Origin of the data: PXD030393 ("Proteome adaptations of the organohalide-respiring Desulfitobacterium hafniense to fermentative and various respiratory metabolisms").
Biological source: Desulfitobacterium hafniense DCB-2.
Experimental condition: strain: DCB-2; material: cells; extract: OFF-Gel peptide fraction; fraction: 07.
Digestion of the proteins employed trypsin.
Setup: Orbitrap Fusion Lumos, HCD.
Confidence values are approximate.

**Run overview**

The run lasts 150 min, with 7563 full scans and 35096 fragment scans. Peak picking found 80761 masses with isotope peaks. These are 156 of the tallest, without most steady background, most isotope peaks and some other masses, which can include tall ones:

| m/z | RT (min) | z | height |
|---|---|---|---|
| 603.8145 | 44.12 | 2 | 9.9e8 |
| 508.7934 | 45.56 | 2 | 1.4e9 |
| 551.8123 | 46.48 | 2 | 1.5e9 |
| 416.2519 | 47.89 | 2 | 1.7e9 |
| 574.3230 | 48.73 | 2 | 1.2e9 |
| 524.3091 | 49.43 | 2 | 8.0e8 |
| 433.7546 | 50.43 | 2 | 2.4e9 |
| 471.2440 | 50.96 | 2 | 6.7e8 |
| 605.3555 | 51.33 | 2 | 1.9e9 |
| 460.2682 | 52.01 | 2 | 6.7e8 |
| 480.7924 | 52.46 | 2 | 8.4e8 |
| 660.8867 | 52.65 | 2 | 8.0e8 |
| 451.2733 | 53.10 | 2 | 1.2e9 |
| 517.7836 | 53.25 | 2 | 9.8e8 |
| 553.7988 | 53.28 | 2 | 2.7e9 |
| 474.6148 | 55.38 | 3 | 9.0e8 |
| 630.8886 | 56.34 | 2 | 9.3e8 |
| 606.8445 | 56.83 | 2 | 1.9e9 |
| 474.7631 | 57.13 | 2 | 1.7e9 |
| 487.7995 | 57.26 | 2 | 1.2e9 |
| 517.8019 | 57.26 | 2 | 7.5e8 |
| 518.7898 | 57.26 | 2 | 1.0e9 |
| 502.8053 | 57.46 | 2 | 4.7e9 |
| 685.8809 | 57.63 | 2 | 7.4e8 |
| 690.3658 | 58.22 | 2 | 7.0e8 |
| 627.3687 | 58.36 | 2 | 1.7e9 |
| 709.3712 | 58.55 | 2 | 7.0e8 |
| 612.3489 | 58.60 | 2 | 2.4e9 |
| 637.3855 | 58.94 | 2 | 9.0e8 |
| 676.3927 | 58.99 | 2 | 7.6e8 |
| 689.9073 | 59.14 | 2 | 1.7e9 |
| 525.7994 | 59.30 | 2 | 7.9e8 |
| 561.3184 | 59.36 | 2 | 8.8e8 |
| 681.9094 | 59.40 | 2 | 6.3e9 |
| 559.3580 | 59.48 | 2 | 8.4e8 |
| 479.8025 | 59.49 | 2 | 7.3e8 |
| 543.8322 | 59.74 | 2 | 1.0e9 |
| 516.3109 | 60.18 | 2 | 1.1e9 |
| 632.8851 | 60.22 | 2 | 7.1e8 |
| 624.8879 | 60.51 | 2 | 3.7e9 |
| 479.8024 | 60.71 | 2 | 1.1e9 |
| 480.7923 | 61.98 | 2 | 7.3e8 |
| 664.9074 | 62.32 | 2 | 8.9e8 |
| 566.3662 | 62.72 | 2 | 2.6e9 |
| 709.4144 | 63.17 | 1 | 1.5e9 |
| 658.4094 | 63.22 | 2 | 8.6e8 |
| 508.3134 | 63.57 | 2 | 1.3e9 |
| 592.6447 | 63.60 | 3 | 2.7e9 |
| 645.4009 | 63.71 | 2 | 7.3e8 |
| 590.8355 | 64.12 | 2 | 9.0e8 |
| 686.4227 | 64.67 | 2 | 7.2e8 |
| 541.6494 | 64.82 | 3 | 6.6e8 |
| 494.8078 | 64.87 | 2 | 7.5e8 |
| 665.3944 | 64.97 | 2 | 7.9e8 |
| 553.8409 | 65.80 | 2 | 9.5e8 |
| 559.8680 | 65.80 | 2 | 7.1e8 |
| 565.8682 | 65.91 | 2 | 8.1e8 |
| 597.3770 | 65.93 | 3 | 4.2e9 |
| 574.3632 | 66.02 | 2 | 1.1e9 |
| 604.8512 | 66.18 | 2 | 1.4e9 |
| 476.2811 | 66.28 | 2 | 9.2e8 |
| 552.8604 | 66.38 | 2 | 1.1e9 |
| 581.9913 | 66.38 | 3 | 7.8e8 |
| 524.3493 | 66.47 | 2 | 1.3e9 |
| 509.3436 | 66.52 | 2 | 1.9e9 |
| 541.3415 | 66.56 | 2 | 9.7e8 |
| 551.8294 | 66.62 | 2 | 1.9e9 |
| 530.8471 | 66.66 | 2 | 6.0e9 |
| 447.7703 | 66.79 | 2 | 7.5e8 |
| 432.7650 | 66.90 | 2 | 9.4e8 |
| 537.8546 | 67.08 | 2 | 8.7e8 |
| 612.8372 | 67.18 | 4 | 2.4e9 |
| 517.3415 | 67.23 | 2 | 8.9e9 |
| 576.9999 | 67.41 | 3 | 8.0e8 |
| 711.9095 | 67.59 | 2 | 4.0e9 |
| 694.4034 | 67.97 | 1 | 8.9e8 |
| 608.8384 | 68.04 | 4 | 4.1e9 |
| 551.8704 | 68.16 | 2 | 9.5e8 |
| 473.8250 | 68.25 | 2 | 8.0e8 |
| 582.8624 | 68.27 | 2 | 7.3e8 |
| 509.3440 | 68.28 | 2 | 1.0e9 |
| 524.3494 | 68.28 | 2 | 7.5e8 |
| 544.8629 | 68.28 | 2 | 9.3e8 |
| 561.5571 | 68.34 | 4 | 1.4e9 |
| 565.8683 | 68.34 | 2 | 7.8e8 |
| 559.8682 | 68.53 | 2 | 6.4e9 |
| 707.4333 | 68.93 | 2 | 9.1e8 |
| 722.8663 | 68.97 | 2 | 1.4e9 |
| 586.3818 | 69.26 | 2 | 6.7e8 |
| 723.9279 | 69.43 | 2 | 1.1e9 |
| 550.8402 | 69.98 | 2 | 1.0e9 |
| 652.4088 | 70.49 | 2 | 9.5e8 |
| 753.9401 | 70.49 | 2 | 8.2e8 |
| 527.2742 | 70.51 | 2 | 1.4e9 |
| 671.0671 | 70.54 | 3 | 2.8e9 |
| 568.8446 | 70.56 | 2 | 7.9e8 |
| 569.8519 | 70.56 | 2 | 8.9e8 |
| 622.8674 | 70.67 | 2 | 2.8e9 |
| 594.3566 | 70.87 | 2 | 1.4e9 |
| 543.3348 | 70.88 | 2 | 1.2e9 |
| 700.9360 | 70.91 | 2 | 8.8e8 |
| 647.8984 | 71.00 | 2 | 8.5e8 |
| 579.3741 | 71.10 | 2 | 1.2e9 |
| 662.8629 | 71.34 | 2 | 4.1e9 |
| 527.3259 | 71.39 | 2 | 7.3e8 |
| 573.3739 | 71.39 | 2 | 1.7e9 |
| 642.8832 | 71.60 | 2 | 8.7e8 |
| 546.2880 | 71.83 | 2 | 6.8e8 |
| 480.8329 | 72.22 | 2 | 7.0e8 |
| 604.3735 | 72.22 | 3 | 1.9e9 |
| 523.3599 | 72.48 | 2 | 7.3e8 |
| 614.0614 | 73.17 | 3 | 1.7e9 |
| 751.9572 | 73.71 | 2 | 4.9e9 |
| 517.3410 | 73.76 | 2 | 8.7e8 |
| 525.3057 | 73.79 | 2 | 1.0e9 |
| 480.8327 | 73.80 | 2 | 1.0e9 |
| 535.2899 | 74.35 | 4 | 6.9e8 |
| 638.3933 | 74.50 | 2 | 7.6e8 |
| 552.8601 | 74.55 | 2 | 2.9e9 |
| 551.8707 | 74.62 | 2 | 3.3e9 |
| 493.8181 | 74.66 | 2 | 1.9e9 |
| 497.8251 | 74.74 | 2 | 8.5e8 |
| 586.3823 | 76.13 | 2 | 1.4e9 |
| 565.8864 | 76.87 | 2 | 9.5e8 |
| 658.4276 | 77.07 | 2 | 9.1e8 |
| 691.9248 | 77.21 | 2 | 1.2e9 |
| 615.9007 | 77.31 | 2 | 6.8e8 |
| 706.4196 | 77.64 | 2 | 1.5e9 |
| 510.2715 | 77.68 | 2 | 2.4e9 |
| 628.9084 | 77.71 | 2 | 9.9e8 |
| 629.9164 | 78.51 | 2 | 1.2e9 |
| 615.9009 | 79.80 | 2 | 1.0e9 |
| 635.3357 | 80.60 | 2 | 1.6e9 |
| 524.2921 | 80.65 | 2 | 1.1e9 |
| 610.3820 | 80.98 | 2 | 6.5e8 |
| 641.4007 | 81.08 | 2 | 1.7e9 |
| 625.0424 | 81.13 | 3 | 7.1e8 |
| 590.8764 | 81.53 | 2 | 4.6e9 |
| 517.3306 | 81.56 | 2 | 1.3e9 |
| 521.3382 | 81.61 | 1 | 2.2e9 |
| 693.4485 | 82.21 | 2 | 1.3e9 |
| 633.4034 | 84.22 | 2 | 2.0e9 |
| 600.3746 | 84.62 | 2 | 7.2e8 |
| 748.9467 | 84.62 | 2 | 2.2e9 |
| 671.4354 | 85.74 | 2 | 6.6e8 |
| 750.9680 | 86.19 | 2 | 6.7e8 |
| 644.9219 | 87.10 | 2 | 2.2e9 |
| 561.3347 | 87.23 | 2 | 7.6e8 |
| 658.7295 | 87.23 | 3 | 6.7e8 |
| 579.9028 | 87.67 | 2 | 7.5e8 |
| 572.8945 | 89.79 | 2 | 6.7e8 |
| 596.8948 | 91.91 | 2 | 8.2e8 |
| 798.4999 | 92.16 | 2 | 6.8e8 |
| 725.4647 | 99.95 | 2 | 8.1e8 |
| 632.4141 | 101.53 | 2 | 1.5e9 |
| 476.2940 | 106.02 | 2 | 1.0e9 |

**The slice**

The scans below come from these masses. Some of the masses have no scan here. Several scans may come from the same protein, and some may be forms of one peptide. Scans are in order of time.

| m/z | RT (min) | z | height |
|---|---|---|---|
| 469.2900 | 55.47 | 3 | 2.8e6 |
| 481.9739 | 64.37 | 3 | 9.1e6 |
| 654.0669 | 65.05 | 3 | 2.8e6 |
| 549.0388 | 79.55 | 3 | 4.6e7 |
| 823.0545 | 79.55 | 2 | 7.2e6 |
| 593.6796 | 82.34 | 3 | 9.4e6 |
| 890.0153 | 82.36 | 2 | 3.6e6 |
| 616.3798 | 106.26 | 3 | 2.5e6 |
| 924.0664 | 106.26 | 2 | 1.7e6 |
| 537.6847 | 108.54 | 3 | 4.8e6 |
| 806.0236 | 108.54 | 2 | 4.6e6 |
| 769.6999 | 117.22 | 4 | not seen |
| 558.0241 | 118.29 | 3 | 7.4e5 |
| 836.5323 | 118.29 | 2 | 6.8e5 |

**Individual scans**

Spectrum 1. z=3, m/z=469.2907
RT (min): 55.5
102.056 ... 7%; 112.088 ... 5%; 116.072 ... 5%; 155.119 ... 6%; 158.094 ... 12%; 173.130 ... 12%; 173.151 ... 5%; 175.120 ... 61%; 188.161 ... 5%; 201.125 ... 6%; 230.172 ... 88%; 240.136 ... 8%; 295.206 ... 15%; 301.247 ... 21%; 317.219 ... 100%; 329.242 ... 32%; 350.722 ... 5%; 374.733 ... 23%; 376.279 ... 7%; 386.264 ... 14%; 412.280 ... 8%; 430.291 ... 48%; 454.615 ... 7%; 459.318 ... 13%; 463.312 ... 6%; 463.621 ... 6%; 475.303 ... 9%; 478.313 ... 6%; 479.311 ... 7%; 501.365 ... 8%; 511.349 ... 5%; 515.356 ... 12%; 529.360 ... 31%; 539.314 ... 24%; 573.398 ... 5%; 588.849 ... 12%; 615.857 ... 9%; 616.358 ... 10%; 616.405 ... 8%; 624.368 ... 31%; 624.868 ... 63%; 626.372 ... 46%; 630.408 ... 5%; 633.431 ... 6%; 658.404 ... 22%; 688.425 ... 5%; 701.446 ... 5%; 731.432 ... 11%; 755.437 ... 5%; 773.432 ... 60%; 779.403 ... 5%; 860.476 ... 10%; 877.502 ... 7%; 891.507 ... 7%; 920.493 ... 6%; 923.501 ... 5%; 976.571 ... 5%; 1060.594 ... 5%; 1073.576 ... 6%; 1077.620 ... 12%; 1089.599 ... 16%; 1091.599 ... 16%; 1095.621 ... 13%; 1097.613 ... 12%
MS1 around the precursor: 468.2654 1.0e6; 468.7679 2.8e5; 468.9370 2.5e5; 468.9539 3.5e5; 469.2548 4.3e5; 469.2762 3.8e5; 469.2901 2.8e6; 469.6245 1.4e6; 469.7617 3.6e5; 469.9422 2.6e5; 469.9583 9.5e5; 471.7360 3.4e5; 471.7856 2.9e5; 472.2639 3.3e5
Peak labels:
- 175.120: y1+
- 633.431: y3+
- 317.219: y3++
- 374.733: y4++
- 877.502: y5+
- 976.571: y6+
- 1077.620: y7+
- 539.314: y7++
- 329.242: b1+
- 430.291: b2+
- 529.360: b3+
- 658.404: b4+
- 773.432: b5+
- 158.094: y1-NH3+
- 515.356: y2-NH3+
- 616.405: y3-NH3+
- 731.432: y4-NH3+
- 860.476: y5-NH3+
- 1060.594: y7-NH3+
- 412.280: b2-H2O+
- 511.349: b3-H2O+
- 301.247: a1+
- 501.365: a3+
- 630.408: a4+
- 173.130: TV-CO internal
- 201.125: TV internal
- 459.318: TK[TMT6plex] internal
- 102.056: imm E
- 112.088: imm R-NH3
- 230.172: intact tag
Peptide call: [TMT6plex]-VTVEDTK[TMT6plex]R
Probability: 99%
Lower-ranked matches: none
Source protein: Peptidase M16 domain protein (Dhaf_3667, B8FQZ7)

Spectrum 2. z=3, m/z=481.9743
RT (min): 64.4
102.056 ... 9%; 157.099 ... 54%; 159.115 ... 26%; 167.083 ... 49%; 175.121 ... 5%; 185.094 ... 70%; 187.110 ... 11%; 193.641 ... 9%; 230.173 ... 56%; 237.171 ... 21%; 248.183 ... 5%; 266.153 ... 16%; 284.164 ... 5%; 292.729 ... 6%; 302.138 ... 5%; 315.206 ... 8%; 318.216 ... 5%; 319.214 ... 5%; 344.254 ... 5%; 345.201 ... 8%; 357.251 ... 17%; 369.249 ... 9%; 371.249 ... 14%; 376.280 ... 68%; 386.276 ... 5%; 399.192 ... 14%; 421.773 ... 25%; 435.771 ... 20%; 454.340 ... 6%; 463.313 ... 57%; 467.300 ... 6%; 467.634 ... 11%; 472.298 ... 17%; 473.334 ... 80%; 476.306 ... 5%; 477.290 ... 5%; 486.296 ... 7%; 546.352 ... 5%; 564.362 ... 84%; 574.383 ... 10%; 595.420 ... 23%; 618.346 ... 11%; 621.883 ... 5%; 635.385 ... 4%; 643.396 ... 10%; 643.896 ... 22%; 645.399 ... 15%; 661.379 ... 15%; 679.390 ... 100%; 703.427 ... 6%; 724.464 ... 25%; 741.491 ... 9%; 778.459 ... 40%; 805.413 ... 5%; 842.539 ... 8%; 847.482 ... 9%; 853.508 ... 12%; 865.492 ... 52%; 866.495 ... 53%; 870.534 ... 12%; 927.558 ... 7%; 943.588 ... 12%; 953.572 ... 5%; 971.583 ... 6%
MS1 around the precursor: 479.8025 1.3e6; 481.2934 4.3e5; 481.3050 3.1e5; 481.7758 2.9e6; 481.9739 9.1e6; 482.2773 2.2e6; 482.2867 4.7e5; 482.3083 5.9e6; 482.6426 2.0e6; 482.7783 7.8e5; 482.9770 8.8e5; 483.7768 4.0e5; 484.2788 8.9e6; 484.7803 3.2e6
Peak labels:
- 376.280: y1+
- 473.334: y2+
- 237.171: y2++
- 574.383: y3+
- 703.427: y4+
- 386.276: b1+
- 193.641: b1++
- 741.491: b4+
- 371.249: b4++
- 870.534: b5+
- 435.771: b5++
- 971.583: b6+
- 486.296: b6++
- 595.420: b3-NH3+
- 724.464: b4-NH3+
- 853.508: b5-NH3+
- 953.572: b6-H2O+
- 477.290: b6-H2O++
- 842.539: a5+
- 943.588: a6+
- 102.056: imm E
- 230.173: intact tag
Peptide call: [TMT6plex]-RILEETPK[TMT6plex]
Probability: 99%
Lower-ranked matches: none
Source protein: Peptidase M16 domain protein (Dhaf_3667, B8FQZ7)

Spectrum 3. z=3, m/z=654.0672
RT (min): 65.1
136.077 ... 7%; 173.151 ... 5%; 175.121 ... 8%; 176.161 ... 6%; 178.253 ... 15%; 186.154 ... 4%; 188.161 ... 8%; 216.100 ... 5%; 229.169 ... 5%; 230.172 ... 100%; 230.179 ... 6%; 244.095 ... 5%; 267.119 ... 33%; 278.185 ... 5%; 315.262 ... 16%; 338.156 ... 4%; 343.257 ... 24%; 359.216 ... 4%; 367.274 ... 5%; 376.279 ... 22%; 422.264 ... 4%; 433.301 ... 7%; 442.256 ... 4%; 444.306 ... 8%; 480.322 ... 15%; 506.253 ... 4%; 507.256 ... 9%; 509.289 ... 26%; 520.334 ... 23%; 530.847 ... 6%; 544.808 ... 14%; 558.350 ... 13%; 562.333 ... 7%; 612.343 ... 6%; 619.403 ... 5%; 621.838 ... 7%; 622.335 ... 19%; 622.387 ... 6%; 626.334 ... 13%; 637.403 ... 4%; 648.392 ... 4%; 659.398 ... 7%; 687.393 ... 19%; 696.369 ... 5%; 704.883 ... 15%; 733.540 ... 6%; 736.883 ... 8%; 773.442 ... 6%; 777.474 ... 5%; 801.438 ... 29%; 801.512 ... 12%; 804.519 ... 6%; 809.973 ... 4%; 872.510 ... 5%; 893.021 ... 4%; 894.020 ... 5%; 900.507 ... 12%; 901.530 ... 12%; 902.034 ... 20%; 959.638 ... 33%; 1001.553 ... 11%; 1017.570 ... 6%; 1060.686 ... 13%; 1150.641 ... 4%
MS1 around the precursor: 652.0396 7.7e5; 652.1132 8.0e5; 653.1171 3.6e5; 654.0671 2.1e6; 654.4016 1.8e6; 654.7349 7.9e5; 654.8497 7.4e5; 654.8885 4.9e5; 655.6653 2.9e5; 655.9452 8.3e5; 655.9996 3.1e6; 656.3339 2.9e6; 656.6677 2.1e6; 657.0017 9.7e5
Peak labels:
- 376.279: y1+
- 733.540: y2+
- 367.274: y2++
- 959.638: y4+
- 480.322: y4++
- 1060.686: y5+
- 530.847: y5++
- 637.403: y7++
- 343.257: b1+
- 444.306: b2+
- 558.350: b3+
- 687.393: b4+
- 801.438: b5+
- 900.507: b6+
- 1001.553: b7+
- 315.262: a1+
- 659.398: a4+
- 773.442: a5+
- 872.510: a6+
- 648.392: prec-NH3+++
- 230.172: intact tag
Peptide call: [TMT6plex]-ITNENVTPEK[TMT6plex]K[TMT6plex]
Probability: 99%
Lower-ranked matches: none
Source protein: Tautomerase (Dhaf_1640, B8FPG1)

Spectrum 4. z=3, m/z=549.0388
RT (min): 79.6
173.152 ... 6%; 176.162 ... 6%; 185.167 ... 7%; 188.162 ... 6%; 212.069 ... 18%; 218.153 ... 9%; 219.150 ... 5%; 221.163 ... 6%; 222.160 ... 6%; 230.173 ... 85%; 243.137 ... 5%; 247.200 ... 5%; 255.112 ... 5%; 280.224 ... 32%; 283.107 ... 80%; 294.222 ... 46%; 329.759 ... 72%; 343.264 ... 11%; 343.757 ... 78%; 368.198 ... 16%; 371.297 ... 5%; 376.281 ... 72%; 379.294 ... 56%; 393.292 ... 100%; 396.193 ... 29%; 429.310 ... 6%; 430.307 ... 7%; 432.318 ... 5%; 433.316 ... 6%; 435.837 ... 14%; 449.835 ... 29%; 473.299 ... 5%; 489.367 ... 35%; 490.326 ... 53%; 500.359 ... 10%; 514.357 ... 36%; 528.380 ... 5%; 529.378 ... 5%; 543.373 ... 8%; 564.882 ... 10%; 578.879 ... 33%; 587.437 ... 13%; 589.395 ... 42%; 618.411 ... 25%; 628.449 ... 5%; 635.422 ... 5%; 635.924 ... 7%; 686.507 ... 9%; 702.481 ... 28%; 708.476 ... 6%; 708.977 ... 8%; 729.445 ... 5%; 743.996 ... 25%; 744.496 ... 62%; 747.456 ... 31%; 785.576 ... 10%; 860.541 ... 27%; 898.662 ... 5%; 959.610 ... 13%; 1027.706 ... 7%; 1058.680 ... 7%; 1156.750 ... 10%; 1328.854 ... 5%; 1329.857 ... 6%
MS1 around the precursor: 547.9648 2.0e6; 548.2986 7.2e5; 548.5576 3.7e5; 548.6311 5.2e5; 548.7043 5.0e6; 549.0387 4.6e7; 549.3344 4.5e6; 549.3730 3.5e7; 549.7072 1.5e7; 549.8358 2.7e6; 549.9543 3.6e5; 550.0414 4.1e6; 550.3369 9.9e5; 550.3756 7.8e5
Peak labels:
- 376.281: y1+
- 489.367: y2+
- 618.411: y3+
- 747.456: y4+
- 860.541: y5+
- 959.610: y6+
- 1058.680: y7+
- 587.437: b1+
- 294.222: b1++
- 686.507: b2+
- 343.757: b2++
- 785.576: b3+
- 393.292: b3++
- 898.662: b4+
- 449.835: b4++
- 1027.706: b5+
- 514.357: b5++
- 1156.750: b6+
- 578.879: b6++
- 635.422: b7++
- 729.445: y4-H2O+
- 243.137: IE internal
- 230.173: intact tag
- 635.924: b7++ M+1
Peptide call: [TMT6plex]-K[TMT6plex]VVIEEIK[TMT6plex]
Probability: 99%
Lower-ranked matches: none
Source protein: Peptidase M16 domain protein (Dhaf_3667, B8FQZ7)

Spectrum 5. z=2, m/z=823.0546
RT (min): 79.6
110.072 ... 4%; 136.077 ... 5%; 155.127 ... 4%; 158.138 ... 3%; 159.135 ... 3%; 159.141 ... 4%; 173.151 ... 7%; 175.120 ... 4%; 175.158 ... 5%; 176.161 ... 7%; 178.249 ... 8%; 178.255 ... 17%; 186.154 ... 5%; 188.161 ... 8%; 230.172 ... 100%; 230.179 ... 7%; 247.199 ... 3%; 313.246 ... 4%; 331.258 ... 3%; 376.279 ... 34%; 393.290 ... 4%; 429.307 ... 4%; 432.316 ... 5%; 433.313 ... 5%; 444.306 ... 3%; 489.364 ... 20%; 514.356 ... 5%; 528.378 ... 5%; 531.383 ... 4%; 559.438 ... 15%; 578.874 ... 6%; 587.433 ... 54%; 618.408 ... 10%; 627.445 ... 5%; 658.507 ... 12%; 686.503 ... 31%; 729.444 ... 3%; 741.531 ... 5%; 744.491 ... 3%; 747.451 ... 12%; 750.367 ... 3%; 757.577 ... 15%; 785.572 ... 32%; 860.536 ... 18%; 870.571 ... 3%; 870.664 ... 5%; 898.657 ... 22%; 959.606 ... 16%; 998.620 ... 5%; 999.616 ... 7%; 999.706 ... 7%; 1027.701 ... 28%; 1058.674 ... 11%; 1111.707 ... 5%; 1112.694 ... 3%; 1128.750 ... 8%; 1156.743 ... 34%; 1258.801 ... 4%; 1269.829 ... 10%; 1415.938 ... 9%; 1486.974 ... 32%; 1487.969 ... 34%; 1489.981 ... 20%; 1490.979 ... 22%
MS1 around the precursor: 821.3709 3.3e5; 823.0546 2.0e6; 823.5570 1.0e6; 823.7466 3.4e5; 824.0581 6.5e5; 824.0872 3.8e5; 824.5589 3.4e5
Same neutral mass as scan 4, in a different charge state and at about the same time. Recurring here: scan 4's b6++, y1+, y2+, y3+, y4+, y5+, y6+ and y7+.
Peak labels:
- 376.279: y1+
- 489.364: y2+
- 618.408: y3+
- 747.451: y4+
- 860.536: y5+
- 959.606: y6+
- 1058.674: y7+
- 587.433: b1+
- 686.503: b2+
- 785.572: b3+
- 898.657: b4+
- 1027.701: b5+
- 514.356: b5++
- 1156.743: b6+
- 578.874: b6++
- 1269.829: b7+
- 729.444: y4-H2O+
- 559.438: a1+
- 658.507: a2+
- 757.577: a3+
- 870.664: a4+
- 999.706: a5+
- 1128.750: a6+
- 230.172: intact tag
Peptide call: [TMT6plex]-K[TMT6plex]VVIEEIK[TMT6plex]
Probability: 99%
Lower-ranked matches: none
Source protein: Peptidase M16 domain protein (Dhaf_3667, B8FQZ7)

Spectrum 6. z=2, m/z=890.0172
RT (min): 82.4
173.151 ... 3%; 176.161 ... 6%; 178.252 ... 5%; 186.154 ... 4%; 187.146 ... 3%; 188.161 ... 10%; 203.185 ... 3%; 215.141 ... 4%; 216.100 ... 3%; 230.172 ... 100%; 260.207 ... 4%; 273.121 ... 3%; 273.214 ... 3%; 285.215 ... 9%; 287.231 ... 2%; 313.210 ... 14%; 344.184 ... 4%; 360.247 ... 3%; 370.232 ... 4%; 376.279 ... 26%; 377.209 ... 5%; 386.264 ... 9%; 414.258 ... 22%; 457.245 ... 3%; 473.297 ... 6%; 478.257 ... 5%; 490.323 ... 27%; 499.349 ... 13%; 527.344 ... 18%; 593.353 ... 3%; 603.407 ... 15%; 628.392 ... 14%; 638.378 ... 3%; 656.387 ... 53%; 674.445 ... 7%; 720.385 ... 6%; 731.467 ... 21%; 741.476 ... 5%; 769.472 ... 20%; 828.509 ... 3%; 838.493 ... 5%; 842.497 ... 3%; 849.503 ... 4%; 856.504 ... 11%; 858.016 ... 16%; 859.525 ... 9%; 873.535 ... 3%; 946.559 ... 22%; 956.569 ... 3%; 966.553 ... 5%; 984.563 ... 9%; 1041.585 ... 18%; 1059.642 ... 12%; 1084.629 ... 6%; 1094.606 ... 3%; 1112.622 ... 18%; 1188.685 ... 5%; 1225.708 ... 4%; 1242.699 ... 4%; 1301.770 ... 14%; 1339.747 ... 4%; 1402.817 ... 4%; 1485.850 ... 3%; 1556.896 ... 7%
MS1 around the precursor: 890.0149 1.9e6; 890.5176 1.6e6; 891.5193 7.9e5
Peak labels:
- 376.279: y1+
- 490.323: y2+
- 603.407: y3+
- 674.445: y4+
- 731.467: y5+
- 859.525: y6+
- 946.559: y7+
- 1059.642: y8+
- 1188.685: y9+
- 1301.770: y10+
- 1402.817: y11+
- 377.209: b1+
- 478.257: b2+
- 720.385: b4+
- 473.297: y2-NH3+
- 842.497: y6-NH3+
- 414.258: b2-CH4SO+
- 527.344: b3-CH4SO+
- 656.387: b4-CH4SO+
- 769.472: b5-CH4SO+
- 856.504: b6-CH4SO+
- 984.563: b7-CH4SO+
- 1041.585: b8-CH4SO+
- 1112.622: b9-CH4SO+
- 1225.708: b10-CH4SO+
- 1339.747: b11-CH4SO+
- 858.016: prec-CH4SO++
- 273.121: SQG internal
- 344.184: TLE internal
- 230.172: intact tag
Peptide call: [TMT6plex]-M[Oxidation]TLELSQGALNK[TMT6plex]
Probability: 99%
Lower-ranked matches: none
Source protein: Chaperone protein ClpB (clpB, B8FXB9)

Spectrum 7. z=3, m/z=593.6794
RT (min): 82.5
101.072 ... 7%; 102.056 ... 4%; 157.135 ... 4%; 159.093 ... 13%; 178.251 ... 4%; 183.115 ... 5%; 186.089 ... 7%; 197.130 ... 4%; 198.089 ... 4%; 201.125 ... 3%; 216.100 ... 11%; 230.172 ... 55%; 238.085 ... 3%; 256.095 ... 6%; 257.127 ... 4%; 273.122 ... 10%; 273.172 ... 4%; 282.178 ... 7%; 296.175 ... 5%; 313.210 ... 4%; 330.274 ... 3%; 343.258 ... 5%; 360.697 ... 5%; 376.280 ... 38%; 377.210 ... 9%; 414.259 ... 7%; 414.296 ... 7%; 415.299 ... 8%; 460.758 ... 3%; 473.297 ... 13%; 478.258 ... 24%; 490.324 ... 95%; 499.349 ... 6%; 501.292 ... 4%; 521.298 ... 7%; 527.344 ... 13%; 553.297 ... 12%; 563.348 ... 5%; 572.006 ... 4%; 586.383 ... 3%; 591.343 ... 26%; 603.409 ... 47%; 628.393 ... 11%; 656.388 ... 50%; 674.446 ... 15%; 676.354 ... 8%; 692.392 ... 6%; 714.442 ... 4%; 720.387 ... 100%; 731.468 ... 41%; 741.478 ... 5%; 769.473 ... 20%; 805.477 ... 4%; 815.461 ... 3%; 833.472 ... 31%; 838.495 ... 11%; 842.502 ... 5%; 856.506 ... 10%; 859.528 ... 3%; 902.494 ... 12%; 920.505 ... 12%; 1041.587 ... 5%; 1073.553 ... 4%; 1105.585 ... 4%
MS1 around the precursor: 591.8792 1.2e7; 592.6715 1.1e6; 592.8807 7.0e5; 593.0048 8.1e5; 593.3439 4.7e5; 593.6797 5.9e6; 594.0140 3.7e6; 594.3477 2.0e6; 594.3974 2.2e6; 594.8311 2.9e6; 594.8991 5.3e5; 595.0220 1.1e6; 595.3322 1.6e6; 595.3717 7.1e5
Same neutral mass as scan 6, in a different charge state and at about the same time. Shared peaks include that scan's b2+, b4+, y1+, y2+, y3+, y4+, y5+ and y6+.
Peak labels:
- 376.280: y1+
- 490.324: y2+
- 603.409: y3+
- 674.446: y4+
- 731.468: y5+
- 859.528: y6+
- 377.210: b1+
- 478.258: b2+
- 591.343: b3+
- 720.387: b4+
- 833.472: b5+
- 920.505: b6+
- 1105.585: b8+
- 473.297: y2-NH3+
- 586.383: y3-NH3+
- 714.442: y5-NH3+
- 842.502: y6-NH3+
- 414.259: b2-CH4SO+
- 527.344: b3-CH4SO+
- 656.388: b4-CH4SO+
- 769.473: b5-CH4SO+
- 815.461: b5-H2O+
- 856.506: b6-CH4SO+
- 902.494: b6-H2O+
- 1041.587: b8-CH4SO+
- 563.348: a3+
- 692.392: a4+
- 805.477: a5+
- 183.115: LS-H2O internal
- 186.089: QG internal
- 198.089: SQ-H2O internal
- 201.125: LS internal
- 216.100: SQ internal
- 257.127: QGA internal
- 273.122: SQG internal
- 101.072: imm Q
- 102.056: imm E
- 230.172: intact tag
Peptide call: [TMT6plex]-M[Oxidation]TLELSQGALNK[TMT6plex]
Probability: 99%
Lower-ranked matches: none
Source protein: Chaperone protein ClpB (clpB, B8FXB9)

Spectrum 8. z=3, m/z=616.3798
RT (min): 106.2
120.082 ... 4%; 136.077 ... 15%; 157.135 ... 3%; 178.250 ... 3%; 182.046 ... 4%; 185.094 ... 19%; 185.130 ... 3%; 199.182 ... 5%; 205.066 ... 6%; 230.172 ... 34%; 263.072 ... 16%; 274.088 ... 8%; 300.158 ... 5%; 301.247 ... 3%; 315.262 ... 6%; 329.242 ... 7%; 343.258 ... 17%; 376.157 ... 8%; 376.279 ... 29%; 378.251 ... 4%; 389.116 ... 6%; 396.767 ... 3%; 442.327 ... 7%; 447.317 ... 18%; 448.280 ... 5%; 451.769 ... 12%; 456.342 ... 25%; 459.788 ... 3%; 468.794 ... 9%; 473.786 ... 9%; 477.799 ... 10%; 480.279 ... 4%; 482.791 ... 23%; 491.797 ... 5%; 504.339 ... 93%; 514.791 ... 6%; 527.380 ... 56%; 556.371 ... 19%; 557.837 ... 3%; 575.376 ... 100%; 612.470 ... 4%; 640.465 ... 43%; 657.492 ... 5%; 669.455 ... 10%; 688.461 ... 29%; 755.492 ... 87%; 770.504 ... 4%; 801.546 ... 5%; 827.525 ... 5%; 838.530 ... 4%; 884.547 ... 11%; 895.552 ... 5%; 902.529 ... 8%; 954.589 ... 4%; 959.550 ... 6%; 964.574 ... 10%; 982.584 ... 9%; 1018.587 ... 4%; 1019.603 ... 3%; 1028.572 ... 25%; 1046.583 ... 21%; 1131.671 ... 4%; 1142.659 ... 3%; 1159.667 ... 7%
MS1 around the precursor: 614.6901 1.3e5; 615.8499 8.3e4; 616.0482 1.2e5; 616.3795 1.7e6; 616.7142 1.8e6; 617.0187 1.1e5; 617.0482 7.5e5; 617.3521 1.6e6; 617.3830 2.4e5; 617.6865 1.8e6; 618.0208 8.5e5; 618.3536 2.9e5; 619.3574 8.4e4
Peak labels:
- 376.279: y1+
- 447.317: y2+
- 504.339: y3+
- 575.376: y4+
- 688.461: y5+
- 801.546: y6+
- 343.258: b1+
- 456.342: b2+
- 527.380: b3+
- 640.465: b4+
- 755.492: b5+
- 902.529: b6+
- 959.550: b7+
- 1046.583: b8+
- 1159.667: b9+
- 838.530: b6-CH4SO+
- 895.552: b7-CH4SO+
- 982.584: b8-CH4SO+
- 1028.572: b8-H2O+
- 315.262: a1+
- 612.470: a4+
- 1018.587: a8+
- 1131.671: a9+
- 157.135: IA-CO internal
- 185.130: IA internal
- 205.066: M[Oxidation]G internal
- 263.072: DM[Oxidation] internal
- 300.158: ALD internal
- 376.157: LDM[Oxidation] internal
- 230.172: intact tag
Peptide call: [TMT6plex]-IIALDM[Oxidation]GSLIAGAK[TMT6plex]
Probability: 99%
Lower-ranked matches: none
Source protein: Chaperone protein ClpB (clpB, B8FXB9)

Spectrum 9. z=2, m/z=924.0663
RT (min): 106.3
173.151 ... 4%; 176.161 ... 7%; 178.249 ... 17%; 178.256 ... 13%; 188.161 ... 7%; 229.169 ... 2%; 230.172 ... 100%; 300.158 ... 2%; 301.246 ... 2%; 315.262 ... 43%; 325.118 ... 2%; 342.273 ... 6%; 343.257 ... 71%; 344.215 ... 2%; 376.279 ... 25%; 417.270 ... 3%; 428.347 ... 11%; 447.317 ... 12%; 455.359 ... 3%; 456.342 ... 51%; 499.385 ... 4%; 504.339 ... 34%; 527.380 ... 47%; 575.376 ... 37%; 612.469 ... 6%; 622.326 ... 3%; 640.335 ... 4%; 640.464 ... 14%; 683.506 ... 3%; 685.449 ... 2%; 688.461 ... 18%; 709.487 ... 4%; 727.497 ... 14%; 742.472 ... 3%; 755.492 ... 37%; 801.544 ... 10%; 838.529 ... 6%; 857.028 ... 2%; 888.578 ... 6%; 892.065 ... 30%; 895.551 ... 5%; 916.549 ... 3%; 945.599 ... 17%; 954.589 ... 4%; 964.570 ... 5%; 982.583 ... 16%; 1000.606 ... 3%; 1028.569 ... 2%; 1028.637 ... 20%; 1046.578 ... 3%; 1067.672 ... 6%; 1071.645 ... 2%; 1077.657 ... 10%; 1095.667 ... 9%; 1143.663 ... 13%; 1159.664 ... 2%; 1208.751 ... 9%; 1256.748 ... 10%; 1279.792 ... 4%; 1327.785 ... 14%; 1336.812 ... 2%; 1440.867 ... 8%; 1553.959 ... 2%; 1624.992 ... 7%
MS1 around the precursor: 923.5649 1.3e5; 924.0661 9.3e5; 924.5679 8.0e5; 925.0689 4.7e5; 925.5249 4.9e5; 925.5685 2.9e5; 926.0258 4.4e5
The same neutral mass as scan 8, in a different charge state and at about the same time. Shared peaks include that scan's b8+, b9+, y1+, y2+, y3+, y4+, y5+ and y6+.
Peak labels:
- 376.279: y1+
- 447.317: y2+
- 504.339: y3+
- 575.376: y4+
- 688.461: y5+
- 801.544: y6+
- 888.578: y7+
- 945.599: y8+
- 343.257: b1+
- 456.342: b2+
- 527.380: b3+
- 640.464: b4+
- 755.492: b5+
- 1046.578: b8+
- 1159.664: b9+
- 1028.637: y9-CH4SO+
- 1143.663: y10-CH4SO+
- 1256.748: y11-CH4SO+
- 1327.785: y12-CH4SO+
- 1440.867: y13-CH4SO+
- 838.529: b6-CH4SO+
- 895.551: b7-CH4SO+
- 982.583: b8-CH4SO+
- 1028.569: b8-H2O+
- 1095.667: b9-CH4SO+
- 1208.751: b10-CH4SO+
- 1279.792: b11-CH4SO+
- 1336.812: b12-CH4SO+
- 315.262: a1+
- 428.347: a2+
- 499.385: a3+
- 612.469: a4+
- 727.497: a5+
- 892.065: prec-CH4SO++
- 300.158: ALD internal
- 230.172: intact tag
Peptide call: [TMT6plex]-IIALDM[Oxidation]GSLIAGAK[TMT6plex]
Probability: 99%
Lower-ranked matches: none
Source protein: Chaperone protein ClpB (clpB, B8FXB9)

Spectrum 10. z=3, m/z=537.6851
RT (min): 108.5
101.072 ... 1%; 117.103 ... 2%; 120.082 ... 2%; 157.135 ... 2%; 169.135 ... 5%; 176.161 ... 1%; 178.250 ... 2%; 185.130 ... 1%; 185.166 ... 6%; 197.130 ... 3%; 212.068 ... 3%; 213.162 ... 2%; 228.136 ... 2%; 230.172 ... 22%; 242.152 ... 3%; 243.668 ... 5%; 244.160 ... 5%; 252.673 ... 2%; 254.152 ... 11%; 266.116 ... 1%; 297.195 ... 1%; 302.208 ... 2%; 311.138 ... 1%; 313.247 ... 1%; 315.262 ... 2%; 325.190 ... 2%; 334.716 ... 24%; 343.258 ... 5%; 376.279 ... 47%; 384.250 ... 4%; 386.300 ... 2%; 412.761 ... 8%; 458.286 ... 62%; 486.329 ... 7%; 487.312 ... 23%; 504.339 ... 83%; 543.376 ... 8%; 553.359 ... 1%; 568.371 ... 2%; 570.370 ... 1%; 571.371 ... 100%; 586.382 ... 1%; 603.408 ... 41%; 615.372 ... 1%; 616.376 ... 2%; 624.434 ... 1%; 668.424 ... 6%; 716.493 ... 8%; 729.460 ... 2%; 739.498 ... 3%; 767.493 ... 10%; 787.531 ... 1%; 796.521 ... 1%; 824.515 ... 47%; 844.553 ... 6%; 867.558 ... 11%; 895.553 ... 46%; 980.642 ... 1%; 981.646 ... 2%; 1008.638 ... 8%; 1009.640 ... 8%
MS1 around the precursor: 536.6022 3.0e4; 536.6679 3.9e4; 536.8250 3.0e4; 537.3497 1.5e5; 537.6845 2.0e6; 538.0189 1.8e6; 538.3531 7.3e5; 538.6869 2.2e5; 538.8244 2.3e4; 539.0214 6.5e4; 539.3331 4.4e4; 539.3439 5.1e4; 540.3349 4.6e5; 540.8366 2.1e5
Peak labels:
- 376.279: y1+
- 504.339: y2+
- 252.673: y2++
- 603.408: y3+
- 302.208: y3++
- 716.493: y4+
- 787.531: y5+
- 844.553: y6+
- 343.258: b1+
- 458.286: b2+
- 571.371: b3+
- 668.424: b4+
- 767.493: b5+
- 824.515: b6+
- 895.553: b7+
- 1008.638: b8+
- 486.329: y2-H2O+
- 487.312: y2-NH3+
- 244.160: y2-NH3++
- 586.382: y3-NH3+
- 553.359: b3-H2O+
- 315.262: a1+
- 543.376: a3+
- 739.498: a5+
- 796.521: a6+
- 867.558: a7+
- 980.642: a8+
- 157.135: AL-CO internal
- 169.135: PV-CO internal
- 185.130: AL internal
- 185.166: LV-CO internal
- 197.130: PV internal
- 213.162: LV internal
- 228.136: VQ internal
- 242.152: GAL internal
- 254.152: PVG internal
- 325.190: PVGA internal
- 101.072: imm Q
- 230.172: intact tag
- 1009.640: b8+ M+1
Peptide call: [TMT6plex]-LDIPVGALVQK[TMT6plex]
Probability: 99%
Lower-ranked matches: none
Source protein: Chaperone protein ClpB (clpB, B8FXB9)

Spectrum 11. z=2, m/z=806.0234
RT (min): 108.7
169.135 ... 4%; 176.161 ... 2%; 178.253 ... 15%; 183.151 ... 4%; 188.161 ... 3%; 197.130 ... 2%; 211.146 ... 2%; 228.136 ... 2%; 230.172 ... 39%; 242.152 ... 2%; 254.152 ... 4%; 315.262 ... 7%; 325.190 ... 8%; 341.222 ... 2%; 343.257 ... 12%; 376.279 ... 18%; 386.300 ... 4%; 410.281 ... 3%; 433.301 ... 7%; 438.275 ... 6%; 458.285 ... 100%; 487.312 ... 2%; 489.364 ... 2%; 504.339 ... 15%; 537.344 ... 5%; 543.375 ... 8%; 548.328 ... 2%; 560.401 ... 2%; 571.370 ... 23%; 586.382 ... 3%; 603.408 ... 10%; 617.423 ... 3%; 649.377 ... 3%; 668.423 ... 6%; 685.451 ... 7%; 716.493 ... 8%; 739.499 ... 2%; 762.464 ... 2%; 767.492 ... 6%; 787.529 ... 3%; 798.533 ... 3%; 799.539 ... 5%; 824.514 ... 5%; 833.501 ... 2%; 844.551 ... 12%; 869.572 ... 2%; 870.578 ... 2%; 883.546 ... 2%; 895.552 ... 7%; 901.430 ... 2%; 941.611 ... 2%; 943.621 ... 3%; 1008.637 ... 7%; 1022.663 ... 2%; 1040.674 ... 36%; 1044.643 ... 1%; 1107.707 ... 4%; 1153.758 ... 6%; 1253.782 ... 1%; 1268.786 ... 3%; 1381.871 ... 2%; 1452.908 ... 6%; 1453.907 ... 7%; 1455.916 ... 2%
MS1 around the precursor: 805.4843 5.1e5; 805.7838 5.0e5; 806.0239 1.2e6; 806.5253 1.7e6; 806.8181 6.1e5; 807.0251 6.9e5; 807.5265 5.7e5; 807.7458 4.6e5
Same neutral mass as scan 10, in a different charge state and at about the same time. Shared peaks include scan 10's b7+, b8+, y1+, y2+, y3+, y4+, y5+ and y6+.
Peak labels:
- 376.279: y1+
- 504.339: y2+
- 603.408: y3+
- 716.493: y4+
- 787.529: y5+
- 844.551: y6+
- 943.621: y7+
- 1040.674: y8+
- 1153.758: y9+
- 1268.786: y10+
- 343.257: b1+
- 458.285: b2+
- 571.370: b3+
- 668.423: b4+
- 767.492: b5+
- 824.514: b6+
- 895.552: b7+
- 1008.637: b8+
- 1107.707: b9+
- 487.312: y2-NH3+
- 586.382: y3-NH3+
- 315.262: a1+
- 543.375: a3+
- 739.499: a5+
- 169.135: PV-CO internal
- 183.151: IP-CO internal
- 197.130: PV internal
- 211.146: IP internal
- 228.136: VQ internal
- 242.152: GAL internal
- 254.152: PVG internal
- 325.190: PVGA internal
- 341.222: LVQ internal
- 438.275: PVGAL internal
- 537.344: PVGALV internal
- 230.172: intact tag
Peptide call: [TMT6plex]-LDIPVGALVQK[TMT6plex]
Probability: 99%
Lower-ranked matches: none
Source protein: Chaperone protein ClpB (clpB, B8FXB9)

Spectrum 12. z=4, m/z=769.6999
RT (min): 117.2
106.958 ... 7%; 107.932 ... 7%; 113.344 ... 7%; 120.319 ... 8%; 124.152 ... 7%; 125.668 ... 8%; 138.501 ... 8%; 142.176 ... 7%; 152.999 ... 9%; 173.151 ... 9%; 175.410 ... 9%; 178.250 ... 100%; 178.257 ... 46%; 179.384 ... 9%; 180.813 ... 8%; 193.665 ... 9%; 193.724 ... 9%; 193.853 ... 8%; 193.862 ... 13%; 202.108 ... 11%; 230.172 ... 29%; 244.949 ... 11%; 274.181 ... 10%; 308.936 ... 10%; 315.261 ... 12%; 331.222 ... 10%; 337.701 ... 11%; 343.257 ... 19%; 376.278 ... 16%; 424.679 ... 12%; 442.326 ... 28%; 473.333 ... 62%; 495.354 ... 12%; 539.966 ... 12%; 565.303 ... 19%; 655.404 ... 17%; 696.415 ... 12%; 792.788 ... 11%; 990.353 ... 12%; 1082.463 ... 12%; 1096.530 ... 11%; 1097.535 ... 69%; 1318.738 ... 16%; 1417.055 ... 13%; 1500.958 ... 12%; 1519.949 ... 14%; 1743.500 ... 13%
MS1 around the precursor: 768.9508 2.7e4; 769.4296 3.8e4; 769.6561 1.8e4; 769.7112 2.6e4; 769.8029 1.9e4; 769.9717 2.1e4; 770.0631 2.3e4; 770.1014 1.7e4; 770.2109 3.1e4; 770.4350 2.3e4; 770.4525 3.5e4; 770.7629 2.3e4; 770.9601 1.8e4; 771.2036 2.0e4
Peak labels: none
Peptide call: unidentified

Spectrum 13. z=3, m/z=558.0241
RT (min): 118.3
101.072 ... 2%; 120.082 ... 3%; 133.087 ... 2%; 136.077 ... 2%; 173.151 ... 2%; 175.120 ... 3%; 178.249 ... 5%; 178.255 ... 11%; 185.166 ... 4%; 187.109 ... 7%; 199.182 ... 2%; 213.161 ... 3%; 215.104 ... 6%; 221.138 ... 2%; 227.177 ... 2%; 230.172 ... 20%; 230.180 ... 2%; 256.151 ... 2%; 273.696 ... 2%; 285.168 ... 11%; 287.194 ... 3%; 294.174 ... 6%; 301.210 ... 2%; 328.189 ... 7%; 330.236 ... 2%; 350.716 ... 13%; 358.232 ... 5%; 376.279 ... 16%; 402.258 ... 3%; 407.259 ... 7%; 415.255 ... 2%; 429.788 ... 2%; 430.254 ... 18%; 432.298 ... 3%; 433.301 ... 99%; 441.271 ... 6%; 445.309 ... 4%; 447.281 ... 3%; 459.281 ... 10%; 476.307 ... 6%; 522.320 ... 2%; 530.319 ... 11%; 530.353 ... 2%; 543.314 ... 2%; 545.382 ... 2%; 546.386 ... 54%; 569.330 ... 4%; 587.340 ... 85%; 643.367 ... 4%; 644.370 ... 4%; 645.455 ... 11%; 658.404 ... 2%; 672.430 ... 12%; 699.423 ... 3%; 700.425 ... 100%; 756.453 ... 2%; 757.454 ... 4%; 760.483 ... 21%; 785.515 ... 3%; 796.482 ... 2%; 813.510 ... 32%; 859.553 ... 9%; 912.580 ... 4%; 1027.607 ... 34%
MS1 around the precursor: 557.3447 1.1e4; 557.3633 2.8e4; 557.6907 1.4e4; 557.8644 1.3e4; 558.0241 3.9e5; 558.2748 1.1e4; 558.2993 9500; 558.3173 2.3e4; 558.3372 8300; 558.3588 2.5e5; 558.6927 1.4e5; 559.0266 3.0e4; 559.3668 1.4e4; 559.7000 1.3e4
Peak labels:
- 376.279: y1+
- 433.301: y2+
- 546.386: y3+
- 273.696: y3++
- 645.455: y4+
- 760.483: y5+
- 859.553: y6+
- 287.194: b1+
- 358.232: b2+
- 459.281: b3+
- 587.340: b4+
- 700.425: b5+
- 813.510: b6+
- 912.580: b7+
- 1027.607: b8+
- 441.271: b3-H2O+
- 569.330: b4-H2O+
- 796.482: b6-NH3+
- 330.236: a2+
- 672.430: a5+
- 785.515: a6+
- 185.166: LV-CO internal
- 187.109: VD-CO internal
- 199.182: LL-CO internal
- 213.161: LV internal
- 215.104: VD internal
- 227.177: LL internal
- 328.189: LVD internal
- 101.072: imm Q
- 230.172: intact tag
Peptide call: [TMT6plex]-GATQLLVDVLGK[TMT6plex]
Probability: 99%
Lower-ranked matches: none
Source protein: Tautomerase (Dhaf_1640, B8FPG1)

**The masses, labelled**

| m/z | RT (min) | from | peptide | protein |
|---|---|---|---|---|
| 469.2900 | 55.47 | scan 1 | [TMT6plex]-VTVEDTK[TMT6plex]R | Peptidase M16 domain protein (B8FQZ7) |
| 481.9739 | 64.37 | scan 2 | [TMT6plex]-RILEETPK[TMT6plex] | Peptidase M16 domain protein (B8FQZ7) |
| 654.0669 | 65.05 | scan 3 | [TMT6plex]-ITNENVTPEK[TMT6plex]K[TMT6plex] | Tautomerase (B8FPG1) |
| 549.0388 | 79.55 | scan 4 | [TMT6plex]-K[TMT6plex]VVIEEIK[TMT6plex] | Peptidase M16 domain protein (B8FQZ7) |
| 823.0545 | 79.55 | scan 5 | [TMT6plex]-K[TMT6plex]VVIEEIK[TMT6plex] | Peptidase M16 domain protein (B8FQZ7) |
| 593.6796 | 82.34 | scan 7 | [TMT6plex]-M[Oxidation]TLELSQGALNK[TMT6plex] | clpB |
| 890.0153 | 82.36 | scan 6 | [TMT6plex]-M[Oxidation]TLELSQGALNK[TMT6plex] | clpB |
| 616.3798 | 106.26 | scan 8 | [TMT6plex]-IIALDM[Oxidation]GSLIAGAK[TMT6plex] | clpB |
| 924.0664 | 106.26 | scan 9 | [TMT6plex]-IIALDM[Oxidation]GSLIAGAK[TMT6plex] | clpB |
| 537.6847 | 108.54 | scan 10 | [TMT6plex]-LDIPVGALVQK[TMT6plex] | clpB |
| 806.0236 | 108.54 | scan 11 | [TMT6plex]-LDIPVGALVQK[TMT6plex] | clpB |
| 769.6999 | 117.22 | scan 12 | unassigned | - |
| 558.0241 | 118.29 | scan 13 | [TMT6plex]-GATQLLVDVLGK[TMT6plex] | Tautomerase (B8FPG1) |
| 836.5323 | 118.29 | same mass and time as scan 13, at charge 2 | [TMT6plex]-GATQLLVDVLGK[TMT6plex] | Tautomerase (B8FPG1) |

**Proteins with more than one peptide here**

- Scans 1, 2, 4 and 5: 3 peptides of Peptidase M16 domain protein (Dhaf_3667, B8FQZ7). These scans cover residues 121-128, 214-221 and 380-387 of its 424 residues.
- Scans 3 and 13: 2 peptides of Tautomerase (Dhaf_1640, B8FPG1). These scans cover residues 8-18 and 24-35 of its 67 residues.
- Scans 6, 7, 8, 9, 10 and 11: 3 peptides of Chaperone protein ClpB (clpB, B8FXB9). These scans cover residues 55-65, 240-253 and 795-806 of its 864 residues.